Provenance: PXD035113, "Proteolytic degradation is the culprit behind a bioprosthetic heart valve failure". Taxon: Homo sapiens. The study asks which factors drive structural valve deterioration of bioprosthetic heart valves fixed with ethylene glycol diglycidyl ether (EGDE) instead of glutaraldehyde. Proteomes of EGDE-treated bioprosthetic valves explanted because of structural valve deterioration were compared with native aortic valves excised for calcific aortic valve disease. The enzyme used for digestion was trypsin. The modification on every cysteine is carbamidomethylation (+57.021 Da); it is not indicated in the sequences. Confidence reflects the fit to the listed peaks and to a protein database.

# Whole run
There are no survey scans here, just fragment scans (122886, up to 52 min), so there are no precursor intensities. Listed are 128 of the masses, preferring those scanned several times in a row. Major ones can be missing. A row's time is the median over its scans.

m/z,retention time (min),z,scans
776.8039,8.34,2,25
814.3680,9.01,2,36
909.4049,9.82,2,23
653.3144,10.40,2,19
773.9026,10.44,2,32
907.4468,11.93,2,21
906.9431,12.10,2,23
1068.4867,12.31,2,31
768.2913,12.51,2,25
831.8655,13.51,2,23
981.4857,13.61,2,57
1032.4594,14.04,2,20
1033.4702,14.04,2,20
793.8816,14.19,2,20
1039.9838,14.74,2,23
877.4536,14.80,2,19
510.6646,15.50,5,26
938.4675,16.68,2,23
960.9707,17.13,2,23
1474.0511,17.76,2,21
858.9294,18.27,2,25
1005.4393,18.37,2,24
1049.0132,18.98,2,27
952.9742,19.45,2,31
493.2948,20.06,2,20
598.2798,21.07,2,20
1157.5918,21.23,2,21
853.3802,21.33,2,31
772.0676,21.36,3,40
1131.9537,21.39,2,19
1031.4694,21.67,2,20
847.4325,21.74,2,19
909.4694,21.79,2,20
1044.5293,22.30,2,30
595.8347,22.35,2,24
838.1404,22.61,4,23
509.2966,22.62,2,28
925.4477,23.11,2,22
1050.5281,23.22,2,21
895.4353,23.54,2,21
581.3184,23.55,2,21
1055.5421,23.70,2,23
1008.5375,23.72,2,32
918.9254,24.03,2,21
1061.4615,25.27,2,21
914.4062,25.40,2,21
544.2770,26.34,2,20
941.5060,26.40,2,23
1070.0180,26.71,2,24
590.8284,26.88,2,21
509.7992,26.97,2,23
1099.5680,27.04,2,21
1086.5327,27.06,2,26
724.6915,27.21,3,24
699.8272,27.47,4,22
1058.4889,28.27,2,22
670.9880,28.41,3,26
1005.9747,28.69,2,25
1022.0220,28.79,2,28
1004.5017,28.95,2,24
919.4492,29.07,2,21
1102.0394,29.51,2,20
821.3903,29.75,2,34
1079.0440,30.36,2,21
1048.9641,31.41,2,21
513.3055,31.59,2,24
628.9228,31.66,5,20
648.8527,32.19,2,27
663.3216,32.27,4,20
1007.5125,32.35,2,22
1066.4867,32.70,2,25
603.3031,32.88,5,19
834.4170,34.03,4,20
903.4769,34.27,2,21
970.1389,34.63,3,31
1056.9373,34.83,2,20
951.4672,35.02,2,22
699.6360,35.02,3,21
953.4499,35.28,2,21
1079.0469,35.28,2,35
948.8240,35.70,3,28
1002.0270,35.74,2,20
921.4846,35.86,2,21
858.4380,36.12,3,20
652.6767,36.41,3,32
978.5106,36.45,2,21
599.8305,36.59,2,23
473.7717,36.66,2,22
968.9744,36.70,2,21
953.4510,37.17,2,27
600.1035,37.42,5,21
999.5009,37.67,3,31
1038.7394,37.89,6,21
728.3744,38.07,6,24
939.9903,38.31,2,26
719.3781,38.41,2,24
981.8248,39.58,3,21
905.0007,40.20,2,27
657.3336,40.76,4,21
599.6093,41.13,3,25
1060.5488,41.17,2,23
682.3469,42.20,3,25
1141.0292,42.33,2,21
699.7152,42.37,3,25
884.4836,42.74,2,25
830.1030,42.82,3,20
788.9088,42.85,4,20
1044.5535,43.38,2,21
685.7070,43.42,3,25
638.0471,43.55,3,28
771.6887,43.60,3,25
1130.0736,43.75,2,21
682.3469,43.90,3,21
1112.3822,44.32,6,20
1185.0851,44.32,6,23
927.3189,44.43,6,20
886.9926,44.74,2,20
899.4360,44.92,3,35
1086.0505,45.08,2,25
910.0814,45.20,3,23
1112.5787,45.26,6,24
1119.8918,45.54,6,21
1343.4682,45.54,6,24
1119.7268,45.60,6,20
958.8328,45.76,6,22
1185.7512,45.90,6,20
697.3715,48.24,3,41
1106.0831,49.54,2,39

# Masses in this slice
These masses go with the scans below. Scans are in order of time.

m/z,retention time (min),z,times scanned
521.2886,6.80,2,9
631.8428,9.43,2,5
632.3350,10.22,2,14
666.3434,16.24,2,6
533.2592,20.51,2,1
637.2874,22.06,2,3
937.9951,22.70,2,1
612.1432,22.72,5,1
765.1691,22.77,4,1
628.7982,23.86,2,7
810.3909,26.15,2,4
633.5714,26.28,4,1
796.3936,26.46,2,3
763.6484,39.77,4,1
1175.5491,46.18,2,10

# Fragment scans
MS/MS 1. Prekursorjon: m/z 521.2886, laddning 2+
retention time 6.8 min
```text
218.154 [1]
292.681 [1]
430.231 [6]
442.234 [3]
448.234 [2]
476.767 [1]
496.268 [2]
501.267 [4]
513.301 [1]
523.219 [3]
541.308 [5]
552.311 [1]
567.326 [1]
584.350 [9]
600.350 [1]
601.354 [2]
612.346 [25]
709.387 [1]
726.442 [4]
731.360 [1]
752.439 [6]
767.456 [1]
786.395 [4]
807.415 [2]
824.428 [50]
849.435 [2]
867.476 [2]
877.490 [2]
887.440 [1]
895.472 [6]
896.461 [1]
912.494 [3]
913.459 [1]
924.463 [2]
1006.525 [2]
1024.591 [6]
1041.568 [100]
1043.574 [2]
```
Fragment assignments:
m/z 218.154: y2
m/z 430.231: y4
m/z 501.267: y5
m/z 786.395: y8
m/z 442.234: b4
m/z 541.308: b5
m/z 612.346: b6
m/z 709.387: b7
m/z 824.428: b8
m/z 895.472: b9
m/z 448.234: b9^2
m/z 807.415: b8-17
m/z 584.350: a6
m/z 1041.568: prec
Leading candidate: VRGEVAPDAK [0.99]

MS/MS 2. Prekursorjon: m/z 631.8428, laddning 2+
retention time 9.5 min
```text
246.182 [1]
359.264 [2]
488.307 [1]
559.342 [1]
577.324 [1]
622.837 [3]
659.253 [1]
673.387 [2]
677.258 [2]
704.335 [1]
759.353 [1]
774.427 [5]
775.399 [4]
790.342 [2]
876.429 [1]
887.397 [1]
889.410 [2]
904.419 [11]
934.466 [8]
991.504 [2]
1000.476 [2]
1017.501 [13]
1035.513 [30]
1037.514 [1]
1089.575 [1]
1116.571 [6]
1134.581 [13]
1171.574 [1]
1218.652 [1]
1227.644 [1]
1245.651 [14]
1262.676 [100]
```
Fragment assignments:
m/z 246.182: y2
m/z 359.264: y3
m/z 488.307: y4
m/z 559.342: y5
m/z 673.387: y6
m/z 774.427: y7
m/z 934.466: y8
m/z 1035.513: y9
m/z 1134.581: y10
m/z 704.335: b6
m/z 904.419: b8
m/z 1017.501: b9
m/z 1116.571: b10
m/z 887.397: b8-17
m/z 1000.476: b9-17
m/z 876.429: a8
m/z 622.837: prec-18^2
m/z 1262.676: prec
Leading candidate: KVTCTNAELVK [0.99]

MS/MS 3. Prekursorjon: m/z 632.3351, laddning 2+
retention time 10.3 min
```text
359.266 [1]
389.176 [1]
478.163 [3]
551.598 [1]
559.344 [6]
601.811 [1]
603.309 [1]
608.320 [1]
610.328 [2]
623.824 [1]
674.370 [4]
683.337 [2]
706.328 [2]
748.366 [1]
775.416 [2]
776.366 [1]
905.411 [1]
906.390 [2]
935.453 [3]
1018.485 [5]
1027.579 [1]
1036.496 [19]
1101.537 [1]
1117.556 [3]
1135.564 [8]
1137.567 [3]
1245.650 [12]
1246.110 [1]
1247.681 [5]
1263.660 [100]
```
Against scan 2, the neutral mass is about 0.98 Da heavier. Recurring here: that scan's y3 and y5. Moved by the same mass: scan 2's b8 to 905.411, b9 to 1018.485, b10 to 1117.556, y6 to 674.370, y7 to 775.416.
Fragment assignments:
m/z 359.266: y3
m/z 559.344: y5
m/z 674.370: y6
m/z 775.416: y7
m/z 935.453: y8
m/z 1036.496: y9
m/z 1135.564: y10
m/z 776.366: b7
m/z 905.411: b8
m/z 1018.485: b9
m/z 1117.556: b10
m/z 748.366: a7
m/z 623.824: prec-17^2
m/z 1263.660: prec
m/z 478.163: internal TCTN[Deamidated]
Leading candidate: KVTCTN[Deamidated]AELVK [0.99]

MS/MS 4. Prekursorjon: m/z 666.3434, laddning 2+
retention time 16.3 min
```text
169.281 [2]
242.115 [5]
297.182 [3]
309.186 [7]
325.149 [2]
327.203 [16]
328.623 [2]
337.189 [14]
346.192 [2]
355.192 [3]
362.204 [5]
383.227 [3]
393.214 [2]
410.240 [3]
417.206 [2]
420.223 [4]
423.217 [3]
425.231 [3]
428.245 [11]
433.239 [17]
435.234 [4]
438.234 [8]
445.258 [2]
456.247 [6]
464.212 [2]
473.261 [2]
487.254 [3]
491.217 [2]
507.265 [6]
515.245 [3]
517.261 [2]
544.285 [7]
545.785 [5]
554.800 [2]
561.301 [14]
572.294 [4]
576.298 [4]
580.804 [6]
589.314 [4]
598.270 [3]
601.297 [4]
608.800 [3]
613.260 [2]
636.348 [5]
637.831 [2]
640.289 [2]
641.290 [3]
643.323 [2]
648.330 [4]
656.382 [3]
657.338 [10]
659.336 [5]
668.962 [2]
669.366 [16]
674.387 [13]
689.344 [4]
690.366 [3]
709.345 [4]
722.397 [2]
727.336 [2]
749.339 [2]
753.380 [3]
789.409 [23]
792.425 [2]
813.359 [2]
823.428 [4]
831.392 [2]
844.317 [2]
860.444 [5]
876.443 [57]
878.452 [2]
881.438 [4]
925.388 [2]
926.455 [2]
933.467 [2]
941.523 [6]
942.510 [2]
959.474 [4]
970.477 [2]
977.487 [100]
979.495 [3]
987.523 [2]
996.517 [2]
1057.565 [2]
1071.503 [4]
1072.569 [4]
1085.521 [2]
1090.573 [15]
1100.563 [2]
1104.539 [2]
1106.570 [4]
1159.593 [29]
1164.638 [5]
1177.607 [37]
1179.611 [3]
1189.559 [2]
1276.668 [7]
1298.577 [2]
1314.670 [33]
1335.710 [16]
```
Fragment assignments:
m/z 362.204: y3
m/z 433.239: y4
m/z 561.301: y5
m/z 674.387: y6
m/z 789.409: y7
m/z 876.443: y8
m/z 977.487: y9
m/z 1090.573: y10
m/z 545.785: y10^2
m/z 1177.607: y11
m/z 589.314: y11^2
m/z 637.831: y12^2
m/z 242.115: b3
m/z 355.192: b4
m/z 456.247: b5
m/z 970.477: b10
m/z 656.382: y6-18
m/z 959.474: y9-18
m/z 1072.569: y10-18
m/z 1159.593: y11-18
m/z 580.804: y11-17^2
m/z 337.189: b4-18
m/z 438.234: b5-18
m/z 640.289: b7-18
m/z 753.380: b8-18
m/z 881.438: b9-18
m/z 327.203: a4
m/z 657.338: prec-18^2
Leading candidate: GPSLTSDLQAQSK [0.99]

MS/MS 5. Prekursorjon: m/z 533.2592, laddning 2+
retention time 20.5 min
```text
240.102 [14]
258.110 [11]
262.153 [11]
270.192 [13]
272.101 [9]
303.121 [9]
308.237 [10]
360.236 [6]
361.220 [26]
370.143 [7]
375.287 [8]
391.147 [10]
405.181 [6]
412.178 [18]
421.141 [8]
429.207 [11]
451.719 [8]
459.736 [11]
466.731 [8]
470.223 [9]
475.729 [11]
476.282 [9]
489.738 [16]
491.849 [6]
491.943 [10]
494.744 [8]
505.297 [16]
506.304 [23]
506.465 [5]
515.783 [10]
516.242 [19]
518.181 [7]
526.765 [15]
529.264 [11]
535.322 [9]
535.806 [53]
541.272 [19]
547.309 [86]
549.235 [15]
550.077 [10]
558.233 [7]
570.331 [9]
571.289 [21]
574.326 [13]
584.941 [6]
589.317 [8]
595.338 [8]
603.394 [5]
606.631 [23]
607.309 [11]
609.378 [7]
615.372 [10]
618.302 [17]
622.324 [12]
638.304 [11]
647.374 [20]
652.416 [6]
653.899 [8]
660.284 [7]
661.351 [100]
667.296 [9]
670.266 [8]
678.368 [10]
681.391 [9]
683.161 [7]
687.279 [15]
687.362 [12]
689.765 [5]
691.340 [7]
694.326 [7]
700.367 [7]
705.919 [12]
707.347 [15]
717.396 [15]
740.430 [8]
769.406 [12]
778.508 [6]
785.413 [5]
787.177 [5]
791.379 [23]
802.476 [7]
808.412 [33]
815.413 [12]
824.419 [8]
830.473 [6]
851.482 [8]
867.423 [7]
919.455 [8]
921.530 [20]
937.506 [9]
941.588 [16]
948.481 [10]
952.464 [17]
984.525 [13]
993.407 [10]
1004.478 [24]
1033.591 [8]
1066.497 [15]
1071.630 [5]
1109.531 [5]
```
Fragment assignments:
m/z 262.153: y2
m/z 361.220: y3
m/z 547.309: y4
m/z 661.351: y5
m/z 808.412: y6
m/z 258.110: b2
m/z 405.181: b3
m/z 791.379: y6-17
m/z 919.455: y7-17
m/z 459.736: y7-18^2
m/z 240.102: b2-18
m/z 687.279: b5-18
Leading candidate: EQFNWVSR [0.98]

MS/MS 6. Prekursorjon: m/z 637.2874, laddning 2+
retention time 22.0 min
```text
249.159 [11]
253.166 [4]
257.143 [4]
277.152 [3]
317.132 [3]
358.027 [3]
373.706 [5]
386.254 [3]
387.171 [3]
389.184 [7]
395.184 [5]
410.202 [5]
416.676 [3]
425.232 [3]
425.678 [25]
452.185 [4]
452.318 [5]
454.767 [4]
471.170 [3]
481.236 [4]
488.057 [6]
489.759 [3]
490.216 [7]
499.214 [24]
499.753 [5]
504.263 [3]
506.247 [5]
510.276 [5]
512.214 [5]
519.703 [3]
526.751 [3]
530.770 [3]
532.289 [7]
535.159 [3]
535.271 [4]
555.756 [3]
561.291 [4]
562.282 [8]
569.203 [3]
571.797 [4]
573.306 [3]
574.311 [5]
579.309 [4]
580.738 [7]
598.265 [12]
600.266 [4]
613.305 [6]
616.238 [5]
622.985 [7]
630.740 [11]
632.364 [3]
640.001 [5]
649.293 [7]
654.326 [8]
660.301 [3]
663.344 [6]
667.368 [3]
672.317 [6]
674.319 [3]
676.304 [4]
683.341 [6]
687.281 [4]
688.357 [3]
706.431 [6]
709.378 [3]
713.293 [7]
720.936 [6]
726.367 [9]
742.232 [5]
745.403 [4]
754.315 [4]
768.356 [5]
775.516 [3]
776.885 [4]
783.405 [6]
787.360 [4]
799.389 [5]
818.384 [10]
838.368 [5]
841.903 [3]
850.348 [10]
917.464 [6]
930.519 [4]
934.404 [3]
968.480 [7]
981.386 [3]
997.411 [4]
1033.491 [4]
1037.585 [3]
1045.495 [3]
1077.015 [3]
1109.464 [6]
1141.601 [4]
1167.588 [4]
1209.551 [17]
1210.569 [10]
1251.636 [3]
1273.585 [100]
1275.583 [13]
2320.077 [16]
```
Fragment assignments:
m/z 598.265: y4
m/z 713.293: y5
m/z 850.348: y6
m/z 425.678: y6^2
m/z 997.411: y7
m/z 499.214: y7^2
m/z 555.756: y8^2
m/z 277.152: b2
m/z 561.291: b4
m/z 676.304: b5
m/z 649.293: y5-64
m/z 416.676: y6-18^2
m/z 490.216: y7-18^2
m/z 249.159: a2
Leading candidate: YIFHN[Deamidated]FM[Oxidation]ER [0.99]

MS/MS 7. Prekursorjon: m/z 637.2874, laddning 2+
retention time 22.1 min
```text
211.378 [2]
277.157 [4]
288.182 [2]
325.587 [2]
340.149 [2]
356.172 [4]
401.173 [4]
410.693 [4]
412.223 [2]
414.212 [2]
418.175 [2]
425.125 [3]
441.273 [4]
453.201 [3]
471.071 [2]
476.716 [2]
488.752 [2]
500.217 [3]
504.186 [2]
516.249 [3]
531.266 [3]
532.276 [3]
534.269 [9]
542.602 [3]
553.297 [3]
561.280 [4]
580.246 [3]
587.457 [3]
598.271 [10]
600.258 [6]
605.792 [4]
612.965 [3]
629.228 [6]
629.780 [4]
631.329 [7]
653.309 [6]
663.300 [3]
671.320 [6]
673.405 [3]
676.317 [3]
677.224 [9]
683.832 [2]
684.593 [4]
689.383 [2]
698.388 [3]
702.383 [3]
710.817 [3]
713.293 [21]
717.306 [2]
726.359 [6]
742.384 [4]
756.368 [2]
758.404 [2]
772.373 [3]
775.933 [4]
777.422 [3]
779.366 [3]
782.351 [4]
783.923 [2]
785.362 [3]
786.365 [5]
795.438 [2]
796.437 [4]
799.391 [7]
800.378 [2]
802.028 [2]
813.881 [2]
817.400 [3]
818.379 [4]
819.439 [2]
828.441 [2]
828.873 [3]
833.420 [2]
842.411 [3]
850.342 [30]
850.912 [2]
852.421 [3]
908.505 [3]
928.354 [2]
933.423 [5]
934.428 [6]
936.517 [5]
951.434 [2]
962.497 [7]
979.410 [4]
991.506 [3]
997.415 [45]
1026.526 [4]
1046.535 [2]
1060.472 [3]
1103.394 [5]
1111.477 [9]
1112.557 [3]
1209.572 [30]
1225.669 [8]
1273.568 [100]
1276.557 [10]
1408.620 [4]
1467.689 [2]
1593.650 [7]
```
The same precursor as scan 6 and at about the same time. The peaks in common include scan 6's b2, b4, b5, y4, y5, y6 and y7.
Fragment assignments:
m/z 598.271: y4
m/z 713.293: y5
m/z 850.342: y6
m/z 997.415: y7
m/z 277.157: b2
m/z 561.280: b4
m/z 676.317: b5
m/z 534.269: y4-64
m/z 580.246: y4-18
m/z 933.423: y7-64
m/z 979.410: y7-18
m/z 1273.568: prec
Leading candidate: YIFHN[Deamidated]FM[Oxidation]ER [0.95]

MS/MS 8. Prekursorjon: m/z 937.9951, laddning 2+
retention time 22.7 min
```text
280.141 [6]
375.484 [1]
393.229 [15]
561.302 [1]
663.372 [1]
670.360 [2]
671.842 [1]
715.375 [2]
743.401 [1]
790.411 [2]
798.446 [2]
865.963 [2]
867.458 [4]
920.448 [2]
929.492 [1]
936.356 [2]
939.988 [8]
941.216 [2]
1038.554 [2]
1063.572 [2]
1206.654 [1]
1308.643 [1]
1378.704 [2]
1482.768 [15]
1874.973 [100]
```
Fragment assignments:
m/z 670.360: y6
m/z 1038.554: y10
m/z 1482.768: y14
m/z 280.141: b3
m/z 393.229: b4
m/z 671.842: b13^2
m/z 920.448: b9-18
m/z 929.492: prec-17^2
m/z 1874.973: prec
Leading candidate: AAHLPAEFTPAVHASLDK [0.80]

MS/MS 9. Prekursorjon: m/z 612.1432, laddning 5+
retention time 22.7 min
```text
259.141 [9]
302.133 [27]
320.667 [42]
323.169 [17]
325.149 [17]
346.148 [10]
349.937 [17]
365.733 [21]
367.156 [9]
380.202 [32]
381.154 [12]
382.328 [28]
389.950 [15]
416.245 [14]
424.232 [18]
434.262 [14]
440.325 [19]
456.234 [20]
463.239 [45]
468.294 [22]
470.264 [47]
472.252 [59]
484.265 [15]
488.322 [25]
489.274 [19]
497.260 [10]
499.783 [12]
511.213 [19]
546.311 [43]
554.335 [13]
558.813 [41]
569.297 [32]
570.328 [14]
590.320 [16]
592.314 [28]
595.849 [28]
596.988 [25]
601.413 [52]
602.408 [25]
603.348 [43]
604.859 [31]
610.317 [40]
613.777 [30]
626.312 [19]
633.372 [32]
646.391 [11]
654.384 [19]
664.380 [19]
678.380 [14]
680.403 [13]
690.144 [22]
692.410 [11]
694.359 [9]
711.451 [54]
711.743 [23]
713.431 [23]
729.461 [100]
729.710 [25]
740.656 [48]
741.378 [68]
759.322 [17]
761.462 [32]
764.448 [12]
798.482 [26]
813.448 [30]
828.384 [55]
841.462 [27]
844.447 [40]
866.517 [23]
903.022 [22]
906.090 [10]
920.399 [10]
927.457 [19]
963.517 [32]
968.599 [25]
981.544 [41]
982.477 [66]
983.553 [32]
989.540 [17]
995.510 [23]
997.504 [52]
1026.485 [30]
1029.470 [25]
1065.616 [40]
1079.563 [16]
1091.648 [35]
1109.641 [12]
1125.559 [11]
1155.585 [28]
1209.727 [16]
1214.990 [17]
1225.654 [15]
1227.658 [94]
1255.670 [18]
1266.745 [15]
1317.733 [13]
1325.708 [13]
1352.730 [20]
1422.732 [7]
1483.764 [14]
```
Fragment assignments:
m/z 488.322: y4
m/z 601.413: y5
m/z 729.461: y6
m/z 866.517: y7
m/z 1065.616: y19^2
m/z 302.133: b3
m/z 927.457: b9
m/z 1125.559: b11
m/z 259.141: y2-17
m/z 711.451: y6-18
m/z 1091.648: y9-17
m/z 546.311: y9-17^2
m/z 595.849: y10-17^2
Leading candidate: VSDIRPGSDPTKPDATLVVKNHQLIVTR [0.90]

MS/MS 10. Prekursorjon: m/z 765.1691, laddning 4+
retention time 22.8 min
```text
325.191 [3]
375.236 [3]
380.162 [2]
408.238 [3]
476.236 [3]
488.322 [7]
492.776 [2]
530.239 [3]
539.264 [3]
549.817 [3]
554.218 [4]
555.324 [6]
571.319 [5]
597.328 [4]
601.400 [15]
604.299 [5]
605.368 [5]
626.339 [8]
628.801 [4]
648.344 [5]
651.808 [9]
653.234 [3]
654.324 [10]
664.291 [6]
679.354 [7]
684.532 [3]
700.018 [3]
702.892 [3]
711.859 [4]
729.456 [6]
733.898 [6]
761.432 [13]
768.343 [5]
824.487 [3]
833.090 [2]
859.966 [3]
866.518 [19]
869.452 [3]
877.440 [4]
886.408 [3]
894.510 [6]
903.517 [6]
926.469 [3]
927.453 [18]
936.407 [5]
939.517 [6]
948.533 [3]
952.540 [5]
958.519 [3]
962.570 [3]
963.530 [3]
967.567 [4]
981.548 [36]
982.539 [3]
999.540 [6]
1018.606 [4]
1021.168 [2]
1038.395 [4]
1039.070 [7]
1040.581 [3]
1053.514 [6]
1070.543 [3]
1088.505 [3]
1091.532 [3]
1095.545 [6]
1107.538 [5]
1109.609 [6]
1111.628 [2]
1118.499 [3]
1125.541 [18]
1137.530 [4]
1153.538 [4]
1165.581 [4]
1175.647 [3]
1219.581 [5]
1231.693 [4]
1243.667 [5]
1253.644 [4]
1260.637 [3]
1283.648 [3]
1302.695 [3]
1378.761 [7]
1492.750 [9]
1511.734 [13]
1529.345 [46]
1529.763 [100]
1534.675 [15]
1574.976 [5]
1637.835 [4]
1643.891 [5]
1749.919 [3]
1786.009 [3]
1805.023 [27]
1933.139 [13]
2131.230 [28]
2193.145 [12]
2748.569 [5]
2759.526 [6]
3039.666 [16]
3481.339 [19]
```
Compared with scan 9, the neutral mass is about 0.97 Da heavier. The peaks in common include scan 9's b9, b11, y4, y5, y6 and y7.
Fragment assignments:
m/z 375.236: y3
m/z 488.322: y4
m/z 601.400: y5
m/z 729.456: y6
m/z 866.518: y7
m/z 981.548: y8
m/z 555.324: y9^2
m/z 1805.023: y16
m/z 1933.139: y17
m/z 2131.230: y19
m/z 1378.761: y25^2
m/z 571.319: b5
m/z 927.453: b9
m/z 1125.541: b11
m/z 1253.644: b12
m/z 1637.835: b16
m/z 1039.070: b20^2
m/z 963.530: y8-18
m/z 894.510: y16-17^2
m/z 1107.538: b11-18
m/z 1529.345: prec^2
Leading candidate: VSDIRPGSDPTKPDATLVVKN[Deamidated]HQLIVTR [0.90]

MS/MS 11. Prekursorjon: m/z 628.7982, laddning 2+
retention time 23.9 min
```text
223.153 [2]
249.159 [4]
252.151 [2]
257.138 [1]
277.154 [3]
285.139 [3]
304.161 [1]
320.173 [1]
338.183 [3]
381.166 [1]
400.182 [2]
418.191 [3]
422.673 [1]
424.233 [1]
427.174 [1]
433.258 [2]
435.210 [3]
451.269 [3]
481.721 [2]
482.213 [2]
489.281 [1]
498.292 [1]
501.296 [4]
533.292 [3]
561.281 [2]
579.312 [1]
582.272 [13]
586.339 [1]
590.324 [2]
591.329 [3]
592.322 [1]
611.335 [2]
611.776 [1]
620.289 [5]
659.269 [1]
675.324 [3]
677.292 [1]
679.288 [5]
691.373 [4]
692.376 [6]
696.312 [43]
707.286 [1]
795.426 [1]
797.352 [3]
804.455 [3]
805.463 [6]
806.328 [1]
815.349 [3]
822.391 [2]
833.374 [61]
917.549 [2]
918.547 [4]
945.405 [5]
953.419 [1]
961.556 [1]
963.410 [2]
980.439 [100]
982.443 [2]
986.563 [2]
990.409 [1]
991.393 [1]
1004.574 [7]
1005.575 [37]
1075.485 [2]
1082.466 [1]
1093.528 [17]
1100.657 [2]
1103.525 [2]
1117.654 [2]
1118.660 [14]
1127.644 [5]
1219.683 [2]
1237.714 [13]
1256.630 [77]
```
Against scan 6, the neutral mass is about 16.98 Da lighter. The peaks in common include scan 6's b2 and b4. Moved by the same mass: scan 6's y5 to 696.312, y6 to 833.374, y7 to 980.439.
Fragment assignments:
m/z 304.161: y2
m/z 582.272: y4
m/z 696.312: y5
m/z 833.374: y6
m/z 980.439: y7
m/z 1093.528: y8
m/z 277.154: b2
m/z 561.281: b4
m/z 675.324: b5
m/z 822.391: b6
m/z 1082.466: b8
m/z 679.288: y5-17
m/z 963.410: y7-17
m/z 481.721: y7-18^2
m/z 482.213: y7-17^2
m/z 249.159: a2
m/z 620.289: prec-17^2
Leading candidate: YIFHNFMER [0.99]
Probably mixed in: HLSLLTTLSNR, charge 2, m/z 627.86; its peaks: b3 338.183, b4 451.269, y4 489.281, y5 590.324, y6 691.373, y7 804.455, y9 1004.574, y10 1117.654

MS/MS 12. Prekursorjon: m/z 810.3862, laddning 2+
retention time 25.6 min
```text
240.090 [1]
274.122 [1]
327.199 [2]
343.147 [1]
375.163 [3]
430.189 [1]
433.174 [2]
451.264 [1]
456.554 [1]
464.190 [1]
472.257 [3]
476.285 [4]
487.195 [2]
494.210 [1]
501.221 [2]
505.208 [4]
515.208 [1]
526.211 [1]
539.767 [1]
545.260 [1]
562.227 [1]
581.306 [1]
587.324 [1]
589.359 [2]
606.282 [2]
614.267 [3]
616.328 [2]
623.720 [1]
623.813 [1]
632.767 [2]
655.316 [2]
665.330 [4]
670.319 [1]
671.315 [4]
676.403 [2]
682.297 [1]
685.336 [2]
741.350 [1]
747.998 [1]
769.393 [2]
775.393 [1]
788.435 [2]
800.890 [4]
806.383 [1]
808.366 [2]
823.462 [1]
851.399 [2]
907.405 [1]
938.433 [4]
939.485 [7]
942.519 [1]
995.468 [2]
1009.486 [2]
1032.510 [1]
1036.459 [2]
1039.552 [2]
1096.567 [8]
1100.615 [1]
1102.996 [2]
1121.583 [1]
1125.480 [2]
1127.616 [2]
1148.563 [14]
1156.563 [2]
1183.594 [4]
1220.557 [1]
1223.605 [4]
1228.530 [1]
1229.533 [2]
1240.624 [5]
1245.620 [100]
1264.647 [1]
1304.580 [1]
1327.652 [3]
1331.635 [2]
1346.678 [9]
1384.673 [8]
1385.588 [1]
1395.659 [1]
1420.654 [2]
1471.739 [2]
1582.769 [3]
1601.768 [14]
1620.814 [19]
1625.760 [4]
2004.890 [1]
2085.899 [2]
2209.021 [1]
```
Fragment assignments:
m/z 851.399: y7
m/z 938.433: y8
m/z 1148.563: y10
m/z 1245.620: y11
m/z 1346.678: y12
m/z 274.122: b2
m/z 375.163: b3
m/z 769.393: b7
m/z 665.330: y12-17^2
Leading candidate: SWTPPISNSLTCEK [0.50]

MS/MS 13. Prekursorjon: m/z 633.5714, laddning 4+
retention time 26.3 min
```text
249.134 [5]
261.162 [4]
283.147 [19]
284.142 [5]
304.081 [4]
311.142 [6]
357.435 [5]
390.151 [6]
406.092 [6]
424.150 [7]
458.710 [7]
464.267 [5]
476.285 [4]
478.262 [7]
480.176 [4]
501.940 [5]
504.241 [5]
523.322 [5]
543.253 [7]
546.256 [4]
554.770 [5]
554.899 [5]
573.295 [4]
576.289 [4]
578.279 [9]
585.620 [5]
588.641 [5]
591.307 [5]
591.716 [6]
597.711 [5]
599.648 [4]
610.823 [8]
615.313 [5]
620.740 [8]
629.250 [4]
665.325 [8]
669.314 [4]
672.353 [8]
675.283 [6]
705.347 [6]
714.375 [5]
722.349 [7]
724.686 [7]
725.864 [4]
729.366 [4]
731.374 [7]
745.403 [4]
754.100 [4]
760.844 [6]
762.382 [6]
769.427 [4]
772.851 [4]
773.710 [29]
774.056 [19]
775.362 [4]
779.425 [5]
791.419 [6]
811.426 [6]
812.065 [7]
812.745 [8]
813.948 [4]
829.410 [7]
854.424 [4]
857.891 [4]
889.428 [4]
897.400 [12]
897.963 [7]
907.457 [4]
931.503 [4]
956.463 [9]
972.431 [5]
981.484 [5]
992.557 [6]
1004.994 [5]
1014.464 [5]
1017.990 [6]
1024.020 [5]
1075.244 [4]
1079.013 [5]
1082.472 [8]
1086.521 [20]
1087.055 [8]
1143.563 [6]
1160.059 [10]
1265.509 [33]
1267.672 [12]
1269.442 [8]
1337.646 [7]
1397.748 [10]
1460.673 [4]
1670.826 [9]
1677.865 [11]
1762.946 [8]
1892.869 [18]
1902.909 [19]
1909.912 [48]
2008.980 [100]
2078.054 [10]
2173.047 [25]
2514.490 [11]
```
Fragment assignments:
m/z 591.307: y5
m/z 705.347: y6
m/z 1337.646: y11
m/z 669.314: y11^2
m/z 725.864: y12^2
m/z 854.424: y14^2
m/z 897.963: y15^2
m/z 1909.912: y16
m/z 2008.980: y17
m/z 1004.994: y17^2
m/z 1086.521: y18^2
m/z 724.686: y18^3
m/z 1160.059: y19^2
m/z 773.710: y19^3
m/z 573.295: y5-18
m/z 889.428: y15-17^2
m/z 1892.869: y16-17
Leading candidate: VLFYVDSEKLKQNDFNSVEEK [0.99]

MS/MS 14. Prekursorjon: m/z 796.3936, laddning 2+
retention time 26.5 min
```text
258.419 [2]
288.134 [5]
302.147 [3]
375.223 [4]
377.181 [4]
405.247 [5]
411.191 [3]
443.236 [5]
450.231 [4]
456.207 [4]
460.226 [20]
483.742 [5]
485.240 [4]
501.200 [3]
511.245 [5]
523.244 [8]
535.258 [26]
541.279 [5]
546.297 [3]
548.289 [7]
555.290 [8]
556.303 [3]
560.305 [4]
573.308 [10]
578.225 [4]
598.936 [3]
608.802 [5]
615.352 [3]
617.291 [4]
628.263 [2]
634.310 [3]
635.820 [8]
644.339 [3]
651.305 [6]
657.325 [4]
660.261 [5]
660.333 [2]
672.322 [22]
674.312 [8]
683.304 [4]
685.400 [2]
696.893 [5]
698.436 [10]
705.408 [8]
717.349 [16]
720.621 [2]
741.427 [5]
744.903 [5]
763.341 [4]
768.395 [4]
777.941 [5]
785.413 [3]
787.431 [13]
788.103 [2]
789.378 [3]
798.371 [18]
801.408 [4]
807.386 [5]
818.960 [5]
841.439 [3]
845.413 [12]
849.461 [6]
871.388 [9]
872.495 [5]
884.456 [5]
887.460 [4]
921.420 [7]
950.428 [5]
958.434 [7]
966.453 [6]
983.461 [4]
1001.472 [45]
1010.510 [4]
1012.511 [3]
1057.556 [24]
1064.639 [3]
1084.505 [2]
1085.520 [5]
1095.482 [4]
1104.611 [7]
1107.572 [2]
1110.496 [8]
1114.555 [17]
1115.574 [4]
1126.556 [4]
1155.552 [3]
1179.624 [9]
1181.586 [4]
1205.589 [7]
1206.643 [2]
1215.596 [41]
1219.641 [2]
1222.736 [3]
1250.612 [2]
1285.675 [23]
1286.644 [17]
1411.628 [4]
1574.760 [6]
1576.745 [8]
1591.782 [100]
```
Fragment assignments:
m/z 375.223: y3
m/z 535.258: y4
m/z 672.322: y5
m/z 785.413: y6
m/z 1001.472: y8
m/z 1114.555: y9
m/z 1215.596: y10
m/z 1286.644: y11
m/z 717.349: y12^2
m/z 377.181: b4
m/z 807.386: b8
m/z 983.461: y8-18
m/z 288.134: b3-18
m/z 460.226: b5-18
m/z 573.308: b6-18
m/z 660.333: b7-18
m/z 789.378: b8-18
m/z 1591.782: prec
Leading candidate: GTFATLSELHCDKL [0.99]

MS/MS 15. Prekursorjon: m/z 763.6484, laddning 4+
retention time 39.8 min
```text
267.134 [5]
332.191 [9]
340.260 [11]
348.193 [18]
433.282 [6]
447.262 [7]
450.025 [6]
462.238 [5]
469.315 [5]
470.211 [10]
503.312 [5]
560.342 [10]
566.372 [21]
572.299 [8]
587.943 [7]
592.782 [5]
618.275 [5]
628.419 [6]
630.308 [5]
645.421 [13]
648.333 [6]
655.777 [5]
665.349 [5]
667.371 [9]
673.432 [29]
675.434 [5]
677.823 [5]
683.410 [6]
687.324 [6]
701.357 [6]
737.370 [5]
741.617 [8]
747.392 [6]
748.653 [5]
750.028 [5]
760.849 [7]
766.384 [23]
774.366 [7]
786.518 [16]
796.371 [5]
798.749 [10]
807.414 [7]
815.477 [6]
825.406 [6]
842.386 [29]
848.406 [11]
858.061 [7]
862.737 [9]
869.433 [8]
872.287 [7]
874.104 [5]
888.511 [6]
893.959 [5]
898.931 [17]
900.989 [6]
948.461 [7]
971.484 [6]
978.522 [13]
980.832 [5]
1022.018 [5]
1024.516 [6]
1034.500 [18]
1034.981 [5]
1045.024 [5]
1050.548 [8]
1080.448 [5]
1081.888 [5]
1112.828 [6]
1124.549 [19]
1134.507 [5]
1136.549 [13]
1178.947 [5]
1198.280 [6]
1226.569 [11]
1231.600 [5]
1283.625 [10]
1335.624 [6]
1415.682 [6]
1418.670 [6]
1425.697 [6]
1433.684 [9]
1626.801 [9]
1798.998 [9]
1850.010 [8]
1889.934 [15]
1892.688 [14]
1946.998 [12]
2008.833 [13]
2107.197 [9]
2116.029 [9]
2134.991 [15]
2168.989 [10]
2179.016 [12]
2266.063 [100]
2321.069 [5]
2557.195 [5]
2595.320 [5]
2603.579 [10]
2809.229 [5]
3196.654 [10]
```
Fragment assignments:
m/z 332.191: y3
m/z 848.406: y7
m/z 842.386: y15^2
m/z 898.931: y16^2
m/z 948.461: y17^2
m/z 1034.500: y19^2
m/z 2168.989: y20
m/z 2266.063: y21
m/z 340.260: b3
m/z 673.432: b6
m/z 786.518: b7
m/z 1335.624: y11-18
m/z 1124.549: y21-18^2
m/z 348.193: internal IYA
m/z 447.262: internal IYAV
Leading candidate: LLIYAVLPTGDVIGDSAKYDVENCLANK [0.90]

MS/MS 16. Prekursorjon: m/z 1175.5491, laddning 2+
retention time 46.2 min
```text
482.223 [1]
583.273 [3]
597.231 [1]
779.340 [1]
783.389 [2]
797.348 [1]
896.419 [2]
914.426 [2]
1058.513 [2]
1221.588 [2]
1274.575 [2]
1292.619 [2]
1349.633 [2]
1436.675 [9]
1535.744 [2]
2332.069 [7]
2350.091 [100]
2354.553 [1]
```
Fragment assignments:
m/z 482.223: y4
m/z 583.273: y5
m/z 783.389: y7
m/z 1058.513: y9
m/z 1221.588: y10
m/z 1349.633: y11
m/z 1436.675: y12
m/z 1535.744: y13
m/z 914.426: b8
m/z 597.231: b5-18
m/z 797.348: b7-18
m/z 896.419: b8-18
m/z 1274.575: b11-18
m/z 2350.091: prec
Leading candidate: EPCVESLVSQYFQTVTDYGK [0.90]

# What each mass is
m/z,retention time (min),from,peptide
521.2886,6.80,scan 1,VRGEVAPDAK
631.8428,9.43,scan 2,KVTCTNAELVK
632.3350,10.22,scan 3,KVTCTN[Deamidated]AELVK
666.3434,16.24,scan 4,GPSLTSDLQAQSK
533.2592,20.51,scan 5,EQFNWVSR
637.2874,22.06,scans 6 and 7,YIFHN[Deamidated]FM[Oxidation]ER
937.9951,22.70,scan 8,AAHLPAEFTPAVHASLDK (uncertain)
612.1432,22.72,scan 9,VSDIRPGSDPTKPDATLVVKNHQLIVTR
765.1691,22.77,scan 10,VSDIRPGSDPTKPDATLVVKN[Deamidated]HQLIVTR
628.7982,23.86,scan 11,YIFHNFMER
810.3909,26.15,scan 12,SWTPPISNSLTCEK (uncertain)
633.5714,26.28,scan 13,VLFYVDSEKLKQNDFNSVEEK
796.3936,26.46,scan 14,GTFATLSELHCDKL
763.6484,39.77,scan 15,LLIYAVLPTGDVIGDSAKYDVENCLANK
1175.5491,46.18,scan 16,EPCVESLVSQYFQTVTDYGK